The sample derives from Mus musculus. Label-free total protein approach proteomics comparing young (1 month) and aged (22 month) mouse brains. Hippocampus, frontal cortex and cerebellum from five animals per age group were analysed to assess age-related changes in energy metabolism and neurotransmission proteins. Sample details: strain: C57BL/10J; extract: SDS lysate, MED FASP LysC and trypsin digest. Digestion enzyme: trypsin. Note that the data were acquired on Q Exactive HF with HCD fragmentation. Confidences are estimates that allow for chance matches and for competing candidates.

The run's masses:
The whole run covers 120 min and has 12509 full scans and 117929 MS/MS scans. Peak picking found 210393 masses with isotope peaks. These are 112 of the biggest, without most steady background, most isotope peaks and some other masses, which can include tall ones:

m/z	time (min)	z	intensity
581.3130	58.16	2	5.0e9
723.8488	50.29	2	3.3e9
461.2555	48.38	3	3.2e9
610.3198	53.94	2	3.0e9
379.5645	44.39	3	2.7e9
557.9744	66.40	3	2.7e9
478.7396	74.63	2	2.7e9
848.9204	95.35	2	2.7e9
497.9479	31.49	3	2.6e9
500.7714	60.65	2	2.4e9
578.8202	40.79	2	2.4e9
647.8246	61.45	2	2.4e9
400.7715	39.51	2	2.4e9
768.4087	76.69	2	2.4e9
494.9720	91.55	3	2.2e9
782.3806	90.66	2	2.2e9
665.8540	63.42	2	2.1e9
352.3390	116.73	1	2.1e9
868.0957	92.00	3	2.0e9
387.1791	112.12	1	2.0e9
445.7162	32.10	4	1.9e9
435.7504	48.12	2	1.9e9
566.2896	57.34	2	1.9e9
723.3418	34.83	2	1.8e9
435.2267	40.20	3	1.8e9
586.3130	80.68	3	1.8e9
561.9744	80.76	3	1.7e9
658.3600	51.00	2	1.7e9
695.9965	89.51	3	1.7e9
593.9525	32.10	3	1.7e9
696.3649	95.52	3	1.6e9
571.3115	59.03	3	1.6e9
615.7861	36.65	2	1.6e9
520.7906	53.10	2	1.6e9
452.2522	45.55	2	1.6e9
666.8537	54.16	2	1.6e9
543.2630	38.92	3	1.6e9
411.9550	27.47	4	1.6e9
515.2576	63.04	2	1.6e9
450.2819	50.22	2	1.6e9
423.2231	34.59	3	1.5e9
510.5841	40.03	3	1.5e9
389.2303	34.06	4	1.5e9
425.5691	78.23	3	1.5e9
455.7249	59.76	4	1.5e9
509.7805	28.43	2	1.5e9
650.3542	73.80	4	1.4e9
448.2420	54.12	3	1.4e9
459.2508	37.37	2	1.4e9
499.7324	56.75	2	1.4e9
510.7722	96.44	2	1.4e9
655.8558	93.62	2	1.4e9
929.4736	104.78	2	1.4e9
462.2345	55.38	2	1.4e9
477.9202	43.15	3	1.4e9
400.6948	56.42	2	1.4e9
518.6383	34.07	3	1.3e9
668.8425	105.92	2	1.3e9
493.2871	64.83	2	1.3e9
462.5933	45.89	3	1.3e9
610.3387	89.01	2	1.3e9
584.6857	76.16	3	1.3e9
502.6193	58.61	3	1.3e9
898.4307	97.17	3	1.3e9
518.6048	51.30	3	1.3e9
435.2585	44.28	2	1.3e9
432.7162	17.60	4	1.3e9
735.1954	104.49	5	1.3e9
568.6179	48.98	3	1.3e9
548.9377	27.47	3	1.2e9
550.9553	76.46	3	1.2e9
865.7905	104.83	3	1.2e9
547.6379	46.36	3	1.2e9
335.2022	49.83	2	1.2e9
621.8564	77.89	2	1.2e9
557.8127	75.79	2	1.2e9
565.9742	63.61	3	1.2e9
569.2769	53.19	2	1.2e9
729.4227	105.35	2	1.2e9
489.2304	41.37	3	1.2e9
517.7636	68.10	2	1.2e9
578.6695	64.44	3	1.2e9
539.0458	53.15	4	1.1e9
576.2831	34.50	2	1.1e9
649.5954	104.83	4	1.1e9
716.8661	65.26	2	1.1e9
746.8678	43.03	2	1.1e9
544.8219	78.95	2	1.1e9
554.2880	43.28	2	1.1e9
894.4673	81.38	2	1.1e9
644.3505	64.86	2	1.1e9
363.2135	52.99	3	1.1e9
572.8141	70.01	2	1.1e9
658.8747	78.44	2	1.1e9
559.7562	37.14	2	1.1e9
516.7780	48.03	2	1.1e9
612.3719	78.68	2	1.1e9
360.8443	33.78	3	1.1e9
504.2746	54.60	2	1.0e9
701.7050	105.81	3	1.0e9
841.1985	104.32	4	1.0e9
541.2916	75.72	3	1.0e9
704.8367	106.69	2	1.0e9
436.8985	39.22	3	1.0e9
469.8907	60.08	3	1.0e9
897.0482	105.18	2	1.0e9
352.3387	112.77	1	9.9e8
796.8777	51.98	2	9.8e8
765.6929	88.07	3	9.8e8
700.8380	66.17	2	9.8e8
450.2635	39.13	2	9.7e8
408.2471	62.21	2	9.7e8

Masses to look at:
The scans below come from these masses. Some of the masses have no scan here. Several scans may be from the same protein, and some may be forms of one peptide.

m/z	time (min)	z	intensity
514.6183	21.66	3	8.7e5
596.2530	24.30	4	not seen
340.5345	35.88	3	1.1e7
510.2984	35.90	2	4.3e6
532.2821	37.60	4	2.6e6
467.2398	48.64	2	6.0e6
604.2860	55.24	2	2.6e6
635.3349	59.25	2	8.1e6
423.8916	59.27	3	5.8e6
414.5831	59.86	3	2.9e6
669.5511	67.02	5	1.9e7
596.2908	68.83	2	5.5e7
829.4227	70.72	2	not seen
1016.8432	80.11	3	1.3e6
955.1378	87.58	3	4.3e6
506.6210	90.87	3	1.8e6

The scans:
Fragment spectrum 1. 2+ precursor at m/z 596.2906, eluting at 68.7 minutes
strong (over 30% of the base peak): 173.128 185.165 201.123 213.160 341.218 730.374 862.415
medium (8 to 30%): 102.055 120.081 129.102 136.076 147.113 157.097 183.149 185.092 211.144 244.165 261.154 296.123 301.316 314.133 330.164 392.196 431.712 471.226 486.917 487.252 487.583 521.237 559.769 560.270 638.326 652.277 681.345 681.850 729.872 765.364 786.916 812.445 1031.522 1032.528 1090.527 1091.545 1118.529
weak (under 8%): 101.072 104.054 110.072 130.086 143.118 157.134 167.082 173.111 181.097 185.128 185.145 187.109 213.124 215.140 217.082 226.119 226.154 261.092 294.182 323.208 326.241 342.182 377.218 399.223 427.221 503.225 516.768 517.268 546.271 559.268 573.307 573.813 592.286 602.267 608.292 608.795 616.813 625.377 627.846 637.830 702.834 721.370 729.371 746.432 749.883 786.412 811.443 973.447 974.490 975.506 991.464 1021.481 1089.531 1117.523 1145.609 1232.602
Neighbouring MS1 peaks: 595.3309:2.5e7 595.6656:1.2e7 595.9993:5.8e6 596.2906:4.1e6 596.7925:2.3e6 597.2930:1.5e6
Peak assignments:
y1 +K	147.113
y2 +N	261.154
y3 +M	392.196
y4 +E	521.237
y5 +M	652.277
y6 +L	765.364
y7 +P	862.415
y7(2+)	431.712
y8 +E	991.464
b2 +SL	201.123
b3 +E	330.164
b4 +P	427.221
y1-18	129.102
y1-17	130.086
y4-18	503.225
y8-18	973.447
a2	173.128
a4	399.223
int. PLM	342.182
int. EPLM	471.226
int. PLMEM	602.267
immonium E	102.055
immonium M	104.054
Sequences that fit: {"SLEPLMEMNK": "99%"}
From: Disks large homolog 2 (Dlg2, Q91XM9)
Looks chimeric with: LVIPSELGYGERGAPPK [z=3] - b2 213.160, y2 244.165, b3 326.241, y3 341.218, y6 625.377, y8 811.443, y10 1031.522

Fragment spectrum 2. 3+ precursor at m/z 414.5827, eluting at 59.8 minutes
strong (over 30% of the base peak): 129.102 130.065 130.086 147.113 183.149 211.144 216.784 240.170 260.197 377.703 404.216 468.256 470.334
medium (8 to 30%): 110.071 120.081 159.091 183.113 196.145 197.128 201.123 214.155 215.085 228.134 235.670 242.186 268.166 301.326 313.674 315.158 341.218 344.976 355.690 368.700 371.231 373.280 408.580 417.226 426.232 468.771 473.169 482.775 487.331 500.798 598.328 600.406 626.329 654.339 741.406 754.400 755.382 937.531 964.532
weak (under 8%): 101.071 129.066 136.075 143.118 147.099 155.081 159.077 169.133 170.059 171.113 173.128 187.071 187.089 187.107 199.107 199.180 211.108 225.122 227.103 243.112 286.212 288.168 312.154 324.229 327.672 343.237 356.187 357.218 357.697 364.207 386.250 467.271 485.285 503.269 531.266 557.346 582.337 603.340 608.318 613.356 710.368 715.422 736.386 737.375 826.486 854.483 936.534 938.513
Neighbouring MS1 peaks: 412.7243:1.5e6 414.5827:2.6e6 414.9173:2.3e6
Peak assignments: nothing assigned
Sequences that fit: no reliable match

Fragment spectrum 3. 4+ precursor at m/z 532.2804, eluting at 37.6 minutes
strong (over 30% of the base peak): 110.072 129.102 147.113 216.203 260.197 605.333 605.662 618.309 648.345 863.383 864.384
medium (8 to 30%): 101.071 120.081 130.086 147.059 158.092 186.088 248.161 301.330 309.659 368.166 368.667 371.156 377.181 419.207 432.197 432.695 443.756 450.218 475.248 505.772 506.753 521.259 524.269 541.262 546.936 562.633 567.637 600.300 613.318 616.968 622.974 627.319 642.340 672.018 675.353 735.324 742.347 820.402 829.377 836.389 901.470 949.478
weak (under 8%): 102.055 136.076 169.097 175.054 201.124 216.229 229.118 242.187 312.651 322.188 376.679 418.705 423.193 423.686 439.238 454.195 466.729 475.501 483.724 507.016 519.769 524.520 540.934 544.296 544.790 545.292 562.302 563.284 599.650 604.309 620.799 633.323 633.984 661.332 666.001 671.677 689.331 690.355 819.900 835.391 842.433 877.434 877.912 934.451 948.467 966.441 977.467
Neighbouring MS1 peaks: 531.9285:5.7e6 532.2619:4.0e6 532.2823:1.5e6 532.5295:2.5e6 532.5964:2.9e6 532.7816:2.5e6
Peak assignments:
y1 +K	147.113
y2 +L	260.197
y8(2+)	443.756
y10(2+) +SN[Deamidated]	544.790
y11(2+) +H	613.318
y17(4+)	475.248
y18(3+) +D	671.677
b2 +ID	229.118
b8	901.470
b9(2+) +H	519.769
b10(2+) +S	563.284
b11(2+) +N[Deamidated]	620.799
b15(2+)	819.900
b15(3+)	546.936
b17(3+) +LD	622.974
y1-18	129.102
y1-17	130.086
y2-18	242.187
y11-18(2+)	604.309
a2	201.124
immonium Q	101.071
immonium H	110.072
y17(4+) iso1	475.501
y10(2+) iso1	545.292
b15(2+) iso1	820.402
Sequences that fit: {"IDSRTVTQHSN[Deamidated]GARNLDLK": "95%"}
From: Neurexin-2 (Nrxn2, E9Q7X7)

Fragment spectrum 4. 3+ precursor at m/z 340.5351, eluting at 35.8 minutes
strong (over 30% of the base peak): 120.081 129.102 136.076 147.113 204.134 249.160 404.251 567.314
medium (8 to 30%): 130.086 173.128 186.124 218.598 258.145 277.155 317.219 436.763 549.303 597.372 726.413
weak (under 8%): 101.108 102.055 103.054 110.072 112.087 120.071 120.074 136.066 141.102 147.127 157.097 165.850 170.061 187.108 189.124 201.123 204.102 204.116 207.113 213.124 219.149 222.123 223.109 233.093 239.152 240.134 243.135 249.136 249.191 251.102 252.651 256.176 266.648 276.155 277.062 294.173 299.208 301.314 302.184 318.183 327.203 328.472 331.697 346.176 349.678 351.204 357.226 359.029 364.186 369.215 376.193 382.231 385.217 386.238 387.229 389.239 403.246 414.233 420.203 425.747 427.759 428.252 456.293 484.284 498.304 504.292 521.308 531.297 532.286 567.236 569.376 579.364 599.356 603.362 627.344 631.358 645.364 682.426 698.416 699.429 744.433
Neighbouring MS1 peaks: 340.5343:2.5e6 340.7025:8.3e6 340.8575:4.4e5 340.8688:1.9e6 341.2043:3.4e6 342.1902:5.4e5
Peak assignments:
y1 +K	147.113
y2 +E	276.155
y3 +L	389.239
y6(2+) +REV	387.229
y7(2+) +V	436.763
b3 +FVR	403.246
b4 +E	532.286
b4(2+)	266.648
b5 +V	631.358
b6 +L	744.433
y1-18	129.102
y1-17	130.086
y2-18	258.145
y7-18(2+)	427.759
y7-17(2+)	428.252
a2	219.149
a4	504.292
a5	603.362
int. VRE	385.217
int. VREV	484.284
int. REVL	498.304
immonium K	101.108
immonium E	102.055
immonium R-17	112.087
immonium F	120.081
Sequences that fit: {"FVREVLEK": "99%"}
From: Nuclear cap-binding protein subunit 1 (Ncbp1, Q3UYV9)

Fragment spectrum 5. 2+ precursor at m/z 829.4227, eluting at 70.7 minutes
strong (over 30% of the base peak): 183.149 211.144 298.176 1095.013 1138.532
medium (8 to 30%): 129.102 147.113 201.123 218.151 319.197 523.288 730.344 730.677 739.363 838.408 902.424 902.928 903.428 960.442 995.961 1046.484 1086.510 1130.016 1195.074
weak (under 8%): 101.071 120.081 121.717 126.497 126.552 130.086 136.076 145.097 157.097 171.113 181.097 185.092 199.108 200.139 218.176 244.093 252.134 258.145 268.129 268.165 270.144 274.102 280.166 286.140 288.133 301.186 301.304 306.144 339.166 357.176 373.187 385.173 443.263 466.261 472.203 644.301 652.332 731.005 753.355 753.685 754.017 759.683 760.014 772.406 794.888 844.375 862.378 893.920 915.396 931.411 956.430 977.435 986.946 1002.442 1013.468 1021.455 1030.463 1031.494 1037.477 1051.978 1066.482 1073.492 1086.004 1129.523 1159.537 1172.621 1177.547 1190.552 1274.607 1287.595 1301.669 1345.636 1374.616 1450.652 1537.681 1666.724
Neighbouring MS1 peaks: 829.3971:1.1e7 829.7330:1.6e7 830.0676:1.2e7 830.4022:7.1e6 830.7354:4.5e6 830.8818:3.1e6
Peak assignments:
y1 +K	147.113
y9	1172.621
y10 +E	1301.669
b3 +DGA	244.093
b4 +L	357.176
y1-18	129.102
y1-17	130.086
y2-18	258.145
b4-18	339.166
immonium Q	101.071
Sequences that fit: {"DGALEEQIERLQEK": "90%"}
From: Nuclear cap-binding protein subunit 1 (Ncbp1, Q3UYV9)

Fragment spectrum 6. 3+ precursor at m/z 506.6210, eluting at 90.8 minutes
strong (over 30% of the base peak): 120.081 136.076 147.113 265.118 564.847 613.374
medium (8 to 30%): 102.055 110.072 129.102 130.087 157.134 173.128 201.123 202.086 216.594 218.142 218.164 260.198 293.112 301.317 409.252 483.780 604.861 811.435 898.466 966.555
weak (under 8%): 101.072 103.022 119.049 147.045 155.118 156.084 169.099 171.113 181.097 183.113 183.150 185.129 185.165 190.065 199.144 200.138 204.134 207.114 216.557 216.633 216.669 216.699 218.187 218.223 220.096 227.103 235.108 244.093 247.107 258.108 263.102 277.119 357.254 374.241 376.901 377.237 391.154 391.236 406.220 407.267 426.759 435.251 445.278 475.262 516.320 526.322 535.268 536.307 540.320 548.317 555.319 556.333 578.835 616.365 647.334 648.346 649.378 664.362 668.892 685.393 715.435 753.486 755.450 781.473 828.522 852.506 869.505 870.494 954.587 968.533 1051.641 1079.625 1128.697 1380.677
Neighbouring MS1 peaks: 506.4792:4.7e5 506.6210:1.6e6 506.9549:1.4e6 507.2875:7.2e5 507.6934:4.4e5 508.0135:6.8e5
Peak assignments:
y1 +K	147.113
y2 +L	260.198
y3 +N	374.241
y4 +A	445.278
y9(2+)	516.320
y10 +P	1128.697
y10(2+)	564.847
y10(3+)	376.901
y11(2+) +P	613.374
y11(3+)	409.252
b2 +YE	293.112
y1-18	129.102
y1-17	130.087
y10-17(2+)	556.333
y11-17(2+)	604.861
y12-18(2+)	668.892
a2	265.118
int. LA-28	157.134
int. GL	171.113
int. LA	185.129
int. EP	227.103
immonium E	102.055
immonium F	120.081
immonium Y	136.076
y10(3+) iso1	377.237
Sequences that fit: {"YEPPFRGLLANLK": "99%"}
From: Neurexin-2 (Nrxn2, E9Q7X7)

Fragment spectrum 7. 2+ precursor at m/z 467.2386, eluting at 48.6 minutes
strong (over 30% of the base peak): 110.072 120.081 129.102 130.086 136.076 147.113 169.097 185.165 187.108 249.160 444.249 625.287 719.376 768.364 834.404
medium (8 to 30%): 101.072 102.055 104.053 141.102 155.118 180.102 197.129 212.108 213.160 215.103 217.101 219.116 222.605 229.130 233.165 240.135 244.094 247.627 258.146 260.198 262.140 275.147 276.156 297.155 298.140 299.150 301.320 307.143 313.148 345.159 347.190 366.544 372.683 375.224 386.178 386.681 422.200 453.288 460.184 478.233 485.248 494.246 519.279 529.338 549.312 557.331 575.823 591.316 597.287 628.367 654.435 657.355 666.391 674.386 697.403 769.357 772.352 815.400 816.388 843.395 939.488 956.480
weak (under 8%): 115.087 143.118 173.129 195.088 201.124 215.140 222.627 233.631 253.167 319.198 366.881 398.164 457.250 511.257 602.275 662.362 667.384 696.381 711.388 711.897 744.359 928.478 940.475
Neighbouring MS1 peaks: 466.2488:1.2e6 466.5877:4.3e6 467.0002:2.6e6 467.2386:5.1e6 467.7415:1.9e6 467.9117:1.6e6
Peak assignments:
y1 +K	147.113
y2 +D	262.140
y3 +L	375.224
y4 +C	478.233
y5 +L	591.316
y7 +GA	719.376
y8 +D	834.404
b2 +VD	215.103
y1-18	129.102
y1-17	130.086
y8-18	816.388
b8-18	769.357
a2	187.108
int. DGA	244.094
int. GALC	345.159
Sequences that fit: {"VDGALCLDK": "99%"}
From: Hemopexin (Hpx, Q91X72)
Looks chimeric with: VIM[Oxidation]VTGDHPITAK [z=3] - b2 213.160, y3 319.198, y5 529.338, y6 666.391, y9 939.488

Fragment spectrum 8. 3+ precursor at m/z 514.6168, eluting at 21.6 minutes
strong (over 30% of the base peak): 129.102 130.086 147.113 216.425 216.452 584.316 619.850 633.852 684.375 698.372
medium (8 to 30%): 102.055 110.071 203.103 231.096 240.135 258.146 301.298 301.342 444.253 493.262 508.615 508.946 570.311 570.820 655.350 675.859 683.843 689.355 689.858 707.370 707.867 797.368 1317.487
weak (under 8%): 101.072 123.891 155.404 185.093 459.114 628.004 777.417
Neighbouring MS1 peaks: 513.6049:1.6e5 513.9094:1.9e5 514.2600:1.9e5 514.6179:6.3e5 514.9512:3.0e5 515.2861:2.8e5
Peak assignments: nothing assigned
Sequences that fit: unassigned

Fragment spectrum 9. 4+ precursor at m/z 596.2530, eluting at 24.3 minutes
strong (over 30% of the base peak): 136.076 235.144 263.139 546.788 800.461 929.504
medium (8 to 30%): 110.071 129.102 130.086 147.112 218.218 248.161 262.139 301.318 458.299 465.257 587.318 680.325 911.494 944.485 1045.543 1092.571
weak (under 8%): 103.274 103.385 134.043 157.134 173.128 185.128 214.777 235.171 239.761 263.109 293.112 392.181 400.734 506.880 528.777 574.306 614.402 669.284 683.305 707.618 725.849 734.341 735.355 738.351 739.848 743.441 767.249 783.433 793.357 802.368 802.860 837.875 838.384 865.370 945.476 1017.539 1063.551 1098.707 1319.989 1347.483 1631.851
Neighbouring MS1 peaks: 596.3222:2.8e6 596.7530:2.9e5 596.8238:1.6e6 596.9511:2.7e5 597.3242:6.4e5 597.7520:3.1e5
Peak assignments:
y1 +K	147.112
y2 +D	262.139
y7	767.249
b2 +VY	263.139
b7	865.370
b12(2+)	683.305
b13(2+) +I	739.848
b18(3+)	669.284
b19(3+) +D	707.618
y1-18	129.102
y1-17	130.086
a2	235.144
immonium H	110.071
immonium Y	136.076
Sequences that fit: {"VYDTRDDDRTAGIHGDCDDDK": "90%"}
From: Zinc finger protein-like 1 (Zfpl1, Q9DB43)

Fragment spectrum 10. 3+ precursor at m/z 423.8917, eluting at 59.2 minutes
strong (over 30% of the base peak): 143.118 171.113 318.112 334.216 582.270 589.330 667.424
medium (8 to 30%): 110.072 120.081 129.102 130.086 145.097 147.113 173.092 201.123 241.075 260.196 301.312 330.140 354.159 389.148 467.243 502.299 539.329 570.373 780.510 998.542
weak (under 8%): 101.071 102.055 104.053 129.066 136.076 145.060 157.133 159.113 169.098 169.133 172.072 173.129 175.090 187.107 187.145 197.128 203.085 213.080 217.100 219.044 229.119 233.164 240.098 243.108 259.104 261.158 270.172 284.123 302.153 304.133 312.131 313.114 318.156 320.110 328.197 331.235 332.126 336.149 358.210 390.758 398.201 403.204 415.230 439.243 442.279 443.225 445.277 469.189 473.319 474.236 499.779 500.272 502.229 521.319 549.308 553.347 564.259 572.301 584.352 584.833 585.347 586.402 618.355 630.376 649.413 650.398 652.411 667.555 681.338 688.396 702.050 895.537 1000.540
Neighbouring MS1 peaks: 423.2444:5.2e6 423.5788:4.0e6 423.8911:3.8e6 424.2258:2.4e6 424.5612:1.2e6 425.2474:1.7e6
Peak assignments:
y1 +K	147.113
y2 +I	260.196
y3 +A	331.235
y4 +N	445.277
y5 +G	502.299
y6 +S	589.330
y7 +V	688.396
b2 +HC	241.075
b3 +I	354.159
b4 +L	467.243
b5 +D	582.270
b6 +V	681.338
y1-18	129.102
y1-17	130.086
y6-17	572.301
b3-18	336.149
b5-18	564.259
a2	213.080
int. GNA	243.108
int. SGN	259.104
int. SGNA	330.140
immonium H	110.072
Sequences that fit: {"HCILDVSGNAIK": "99%"}
From: Disks large homolog 2 (Dlg2, Q91XM9) (or a close relative)
Looks chimeric with: VAVCDIPPRGLK [z=3] - b2 171.113, y4 473.319, y5 570.373, y6 667.424, y7 780.510, y8 895.537, y9 998.542

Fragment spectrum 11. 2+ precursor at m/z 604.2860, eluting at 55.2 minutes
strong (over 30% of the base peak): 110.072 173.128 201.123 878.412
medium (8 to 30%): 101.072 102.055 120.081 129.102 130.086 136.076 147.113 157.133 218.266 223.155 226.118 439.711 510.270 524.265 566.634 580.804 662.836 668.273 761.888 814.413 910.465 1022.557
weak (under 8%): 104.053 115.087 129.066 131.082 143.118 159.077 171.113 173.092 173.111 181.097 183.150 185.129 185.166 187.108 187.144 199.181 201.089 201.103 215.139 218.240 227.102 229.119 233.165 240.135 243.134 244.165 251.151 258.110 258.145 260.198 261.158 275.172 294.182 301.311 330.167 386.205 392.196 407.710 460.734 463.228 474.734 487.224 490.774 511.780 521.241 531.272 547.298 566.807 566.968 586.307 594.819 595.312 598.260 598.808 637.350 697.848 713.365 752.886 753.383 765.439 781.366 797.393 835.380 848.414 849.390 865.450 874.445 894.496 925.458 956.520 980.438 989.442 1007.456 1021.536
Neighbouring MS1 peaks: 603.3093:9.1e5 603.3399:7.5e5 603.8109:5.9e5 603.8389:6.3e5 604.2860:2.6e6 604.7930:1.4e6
Compared with scan 1, this peptide measures about 15.99 Da heavier. Recurring here: scan 1's b2, b3, y1, y2, y3 and y4. Moved by the same mass, divided by the ion's charge: scan 1's y5 to 668.273, y6 to 781.366, y7 to 878.412, y7(2+) to 439.711, y8 to 1007.456.
Peak assignments:
y1 +K	147.113
y2 +N	261.158
y3 +M	392.196
y4 +E	521.241
y5 +M[Oxidation]	668.273
y6 +L	781.366
y7 +P	878.412
y7(2+)	439.711
y8 +E	1007.456
b2 +SL	201.123
b3 +E	330.167
y1-18	129.102
y1-17	130.086
y7-64	814.413
y7-64(2+)	407.710
y8-18	989.442
a2	173.128
int. EPLM[Oxidation]	487.224
immonium E	102.055
immonium M	104.053
Sequences that fit: {"SLEPLM[Oxidation]EMNK": "99%"}
From: Disks large homolog 2 (Dlg2, Q91XM9)

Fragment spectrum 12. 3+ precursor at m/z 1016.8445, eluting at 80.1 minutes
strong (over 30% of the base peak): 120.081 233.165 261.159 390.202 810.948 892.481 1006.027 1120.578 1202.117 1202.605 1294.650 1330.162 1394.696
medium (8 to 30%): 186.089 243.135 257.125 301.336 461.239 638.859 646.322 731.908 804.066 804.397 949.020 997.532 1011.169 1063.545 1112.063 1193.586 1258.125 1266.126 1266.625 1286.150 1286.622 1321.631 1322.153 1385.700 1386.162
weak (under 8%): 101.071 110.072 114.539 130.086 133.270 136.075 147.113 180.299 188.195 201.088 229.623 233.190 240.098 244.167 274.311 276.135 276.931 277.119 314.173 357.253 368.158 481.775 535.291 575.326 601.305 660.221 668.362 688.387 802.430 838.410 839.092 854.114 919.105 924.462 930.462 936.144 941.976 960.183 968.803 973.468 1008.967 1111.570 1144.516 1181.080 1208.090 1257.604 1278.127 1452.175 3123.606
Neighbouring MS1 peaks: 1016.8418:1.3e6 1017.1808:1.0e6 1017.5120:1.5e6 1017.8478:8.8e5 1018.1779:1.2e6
Peak assignments:
y1 +K	147.113
y8(2+)	481.775
y11(2+) +QSV	638.859
y12(2+) +V	688.387
y13(2+) +S	731.908
y15(2+) +GT	810.948
y16(2+) +Y	892.481
y17(2+) +L	949.020
y18(2+) +N	1006.027
y19(2+) +D	1063.545
y20(2+) +N	1120.578
y21(2+) +Y	1202.117
y22(2+) +Q	1266.126
y23(2+) +G	1294.650
y24(2+) +A	1330.162
y25(2+) +E	1394.696
b2 +FI	261.159
b3 +E	390.202
b4 +A	461.239
b6 +GQ	646.322
y1-17	130.086
y15-17(2+)	802.430
y18-17(2+)	997.532
y20-18(2+)	1111.570
y20-17(2+)	1112.063
y21-17(2+)	1193.586
y22-17(2+)	1257.604
y23-17(2+)	1286.150
y24-17(2+)	1321.631
y25-18(2+)	1385.700
y25-17(2+)	1386.162
a2	233.165
parent-17(3+)	1011.169
int. GQ	186.089
int. EA	201.088
int. IE	243.135
int. AGQ	257.125
int. IEA	314.173
immonium Q	101.071
immonium F	120.081
immonium Y	136.075
y22(2+) iso1	1266.625
Sequences that fit: {"FIEAGQYNDNLYGTSVQSVRFVAERGK": "99%"}
From: Disks large homolog 2 (Dlg2, Q91XM9)

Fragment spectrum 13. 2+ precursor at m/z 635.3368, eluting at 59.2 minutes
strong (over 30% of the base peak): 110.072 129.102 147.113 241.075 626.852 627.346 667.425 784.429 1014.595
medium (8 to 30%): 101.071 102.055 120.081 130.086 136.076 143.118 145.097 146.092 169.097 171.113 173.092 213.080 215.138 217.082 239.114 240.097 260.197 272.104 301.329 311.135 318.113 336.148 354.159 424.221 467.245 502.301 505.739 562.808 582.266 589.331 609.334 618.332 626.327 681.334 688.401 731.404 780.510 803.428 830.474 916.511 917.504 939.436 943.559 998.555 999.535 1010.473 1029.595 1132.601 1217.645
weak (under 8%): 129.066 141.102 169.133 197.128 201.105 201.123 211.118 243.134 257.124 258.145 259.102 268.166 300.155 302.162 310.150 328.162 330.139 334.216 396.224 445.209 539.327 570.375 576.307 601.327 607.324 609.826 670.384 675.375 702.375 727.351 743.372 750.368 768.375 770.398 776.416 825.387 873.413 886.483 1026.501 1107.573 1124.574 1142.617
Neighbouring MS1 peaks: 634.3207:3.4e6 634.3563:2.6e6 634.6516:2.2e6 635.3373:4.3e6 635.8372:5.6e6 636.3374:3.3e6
The same neutral mass as scan 10, in a different charge state and at about the same time. Recurring here: that scan's b4, b5, b6, y1, y2, y5, y6 and y7.
Peak assignments:
y1 +K	147.113
y2 +I	260.197
y5 +GNA	502.301
y6 +S	589.331
y7 +V	688.401
y8 +D	803.428
y9 +L	916.511
y10 +I	1029.595
y11 +C	1132.601
b2 +HC	241.075
b3 +I	354.159
b4 +L	467.245
b5 +D	582.266
b6 +V	681.334
b7 +S	768.375
b8 +G	825.387
b9 +N	939.436
b10 +A	1010.473
b10(2+)	505.739
y1-18	129.102
y1-17	130.086
y7-18	670.384
b3-18	336.148
b7-18	750.368
a2	213.080
parent-18(2+)	626.327
int. SGN	259.102
int. SGNA	330.139
int. CILD	445.209
immonium H	110.072
Sequences that fit: {"HCILDVSGNAIK": "99%"}
From: Disks large homolog 2 (Dlg2, Q91XM9) (or a close relative)

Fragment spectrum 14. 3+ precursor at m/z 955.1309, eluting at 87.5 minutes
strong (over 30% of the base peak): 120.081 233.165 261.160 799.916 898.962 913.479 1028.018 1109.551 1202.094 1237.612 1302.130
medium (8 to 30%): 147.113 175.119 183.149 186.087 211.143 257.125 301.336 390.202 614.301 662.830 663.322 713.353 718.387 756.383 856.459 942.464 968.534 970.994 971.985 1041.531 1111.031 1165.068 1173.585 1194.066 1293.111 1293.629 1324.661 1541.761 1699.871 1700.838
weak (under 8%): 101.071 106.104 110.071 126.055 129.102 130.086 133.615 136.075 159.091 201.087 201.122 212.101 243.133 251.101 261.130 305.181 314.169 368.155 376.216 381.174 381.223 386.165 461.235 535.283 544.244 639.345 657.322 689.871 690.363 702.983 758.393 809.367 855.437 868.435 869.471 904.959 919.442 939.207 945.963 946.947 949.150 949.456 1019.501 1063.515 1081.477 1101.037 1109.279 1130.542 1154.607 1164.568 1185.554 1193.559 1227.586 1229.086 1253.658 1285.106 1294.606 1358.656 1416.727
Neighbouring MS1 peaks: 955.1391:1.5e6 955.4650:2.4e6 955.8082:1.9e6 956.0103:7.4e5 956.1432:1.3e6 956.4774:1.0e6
Compared with scan 12, the neutral mass is about 185.14 Da lighter. Shared peaks include that scan's b2, b3 and b4. Shifted by that mass, divided by the ion's charge: that scan's y13(2+) to 639.345 (y11(2+) here), y15(2+) to 718.387 (y13(2+) here), y16(2+) to 799.916 (y14(2+) here), y17(2+) to 856.459 (y15(2+) here), y19(2+) to 970.994 (y17(2+) here).
Peak assignments:
y1 +R	175.119
y11(2+)	639.345
y12(2+) +T	689.871
y13(2+) +G	718.387
y14(2+) +Y	799.916
y15(2+) +L	856.459
y16(2+) +N	913.479
y17(2+) +D	970.994
y18(2+) +N	1028.018
y19(2+) +Y	1109.551
y20(2+) +Q	1173.585
y21(2+) +G	1202.094
y22(2+) +A	1237.612
y23(2+) +E	1302.130
y24(2+) +I	1358.656
b2 +FI	261.160
b3 +E	390.202
b4 +A	461.235
y16-17(2+)	904.959
y18-17(2+)	1019.501
y19-17(2+)	1101.037
y20-18(2+)	1164.568
y20-17(2+)	1165.068
y21-17(2+)	1193.559
y22-17(2+)	1229.086
y23-18(2+)	1293.111
y23-17(2+)	1293.629
a2	233.165
parent-17(3+)	949.456
int. GQ	186.087
int. EA	201.087
int. IE	243.133
int. AGQ	257.125
int. IEA	314.169
int. EAGQ	386.165
immonium Q	101.071
immonium F	120.081
immonium Y	136.075
y21-17(2+) iso1	1194.066
Sequences that fit: {"FIEAGQYNDNLYGTSVQSVRFVAER": "90%"}
From: Disks large homolog 2 (Dlg2, Q91XM9)

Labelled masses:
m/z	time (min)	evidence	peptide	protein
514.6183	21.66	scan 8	unknown	-
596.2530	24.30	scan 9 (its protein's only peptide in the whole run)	VYDTRDDDRTAGIHGDCDDDK	Zfpl1 (rests on one peptide)
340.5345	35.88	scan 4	FVREVLEK	Ncbp1
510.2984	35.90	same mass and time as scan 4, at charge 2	FVREVLEK	Ncbp1
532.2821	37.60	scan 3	IDSRTVTQHSN[Deamidated]GARNLDLK	Nrxn2
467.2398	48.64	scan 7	VDGALCLDK	Hpx
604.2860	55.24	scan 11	SLEPLM[Oxidation]EMNK	Dlg2
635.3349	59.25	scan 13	HCILDVSGNAIK	Dlg2 (or a close relative)
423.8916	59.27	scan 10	HCILDVSGNAIK	Dlg2 (or a close relative)
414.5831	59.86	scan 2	unknown	-
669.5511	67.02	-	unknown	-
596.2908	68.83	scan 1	SLEPLMEMNK	Dlg2
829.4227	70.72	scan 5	DGALEEQIERLQEK	Ncbp1
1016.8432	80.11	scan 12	FIEAGQYNDNLYGTSVQSVRFVAERGK	Dlg2
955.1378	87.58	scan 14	FIEAGQYNDNLYGTSVQSVRFVAER	Dlg2
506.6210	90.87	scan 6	YEPPFRGLLANLK	Nrxn2

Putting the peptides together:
- Scans 1, 10, 11, 12, 13 and 14: 4 peptides of Disks large homolog 2 (Dlg2, Q91XM9). These scans cover residues 726-764 and 782-791 of its 852 residues. 1 of the peptides could also come from a close relative.
- Scans 3 and 6: 2 peptides of Neurexin-2 (Nrxn2, E9Q7X7). These scans cover residues 171-183 and 1018-1036 of its 1710 residues.
- Scans 4 and 5: 2 peptides of Nuclear cap-binding protein subunit 1 (Ncbp1, Q3UYV9). These scans cover residues 448-455 and 685-698 of its 790 residues.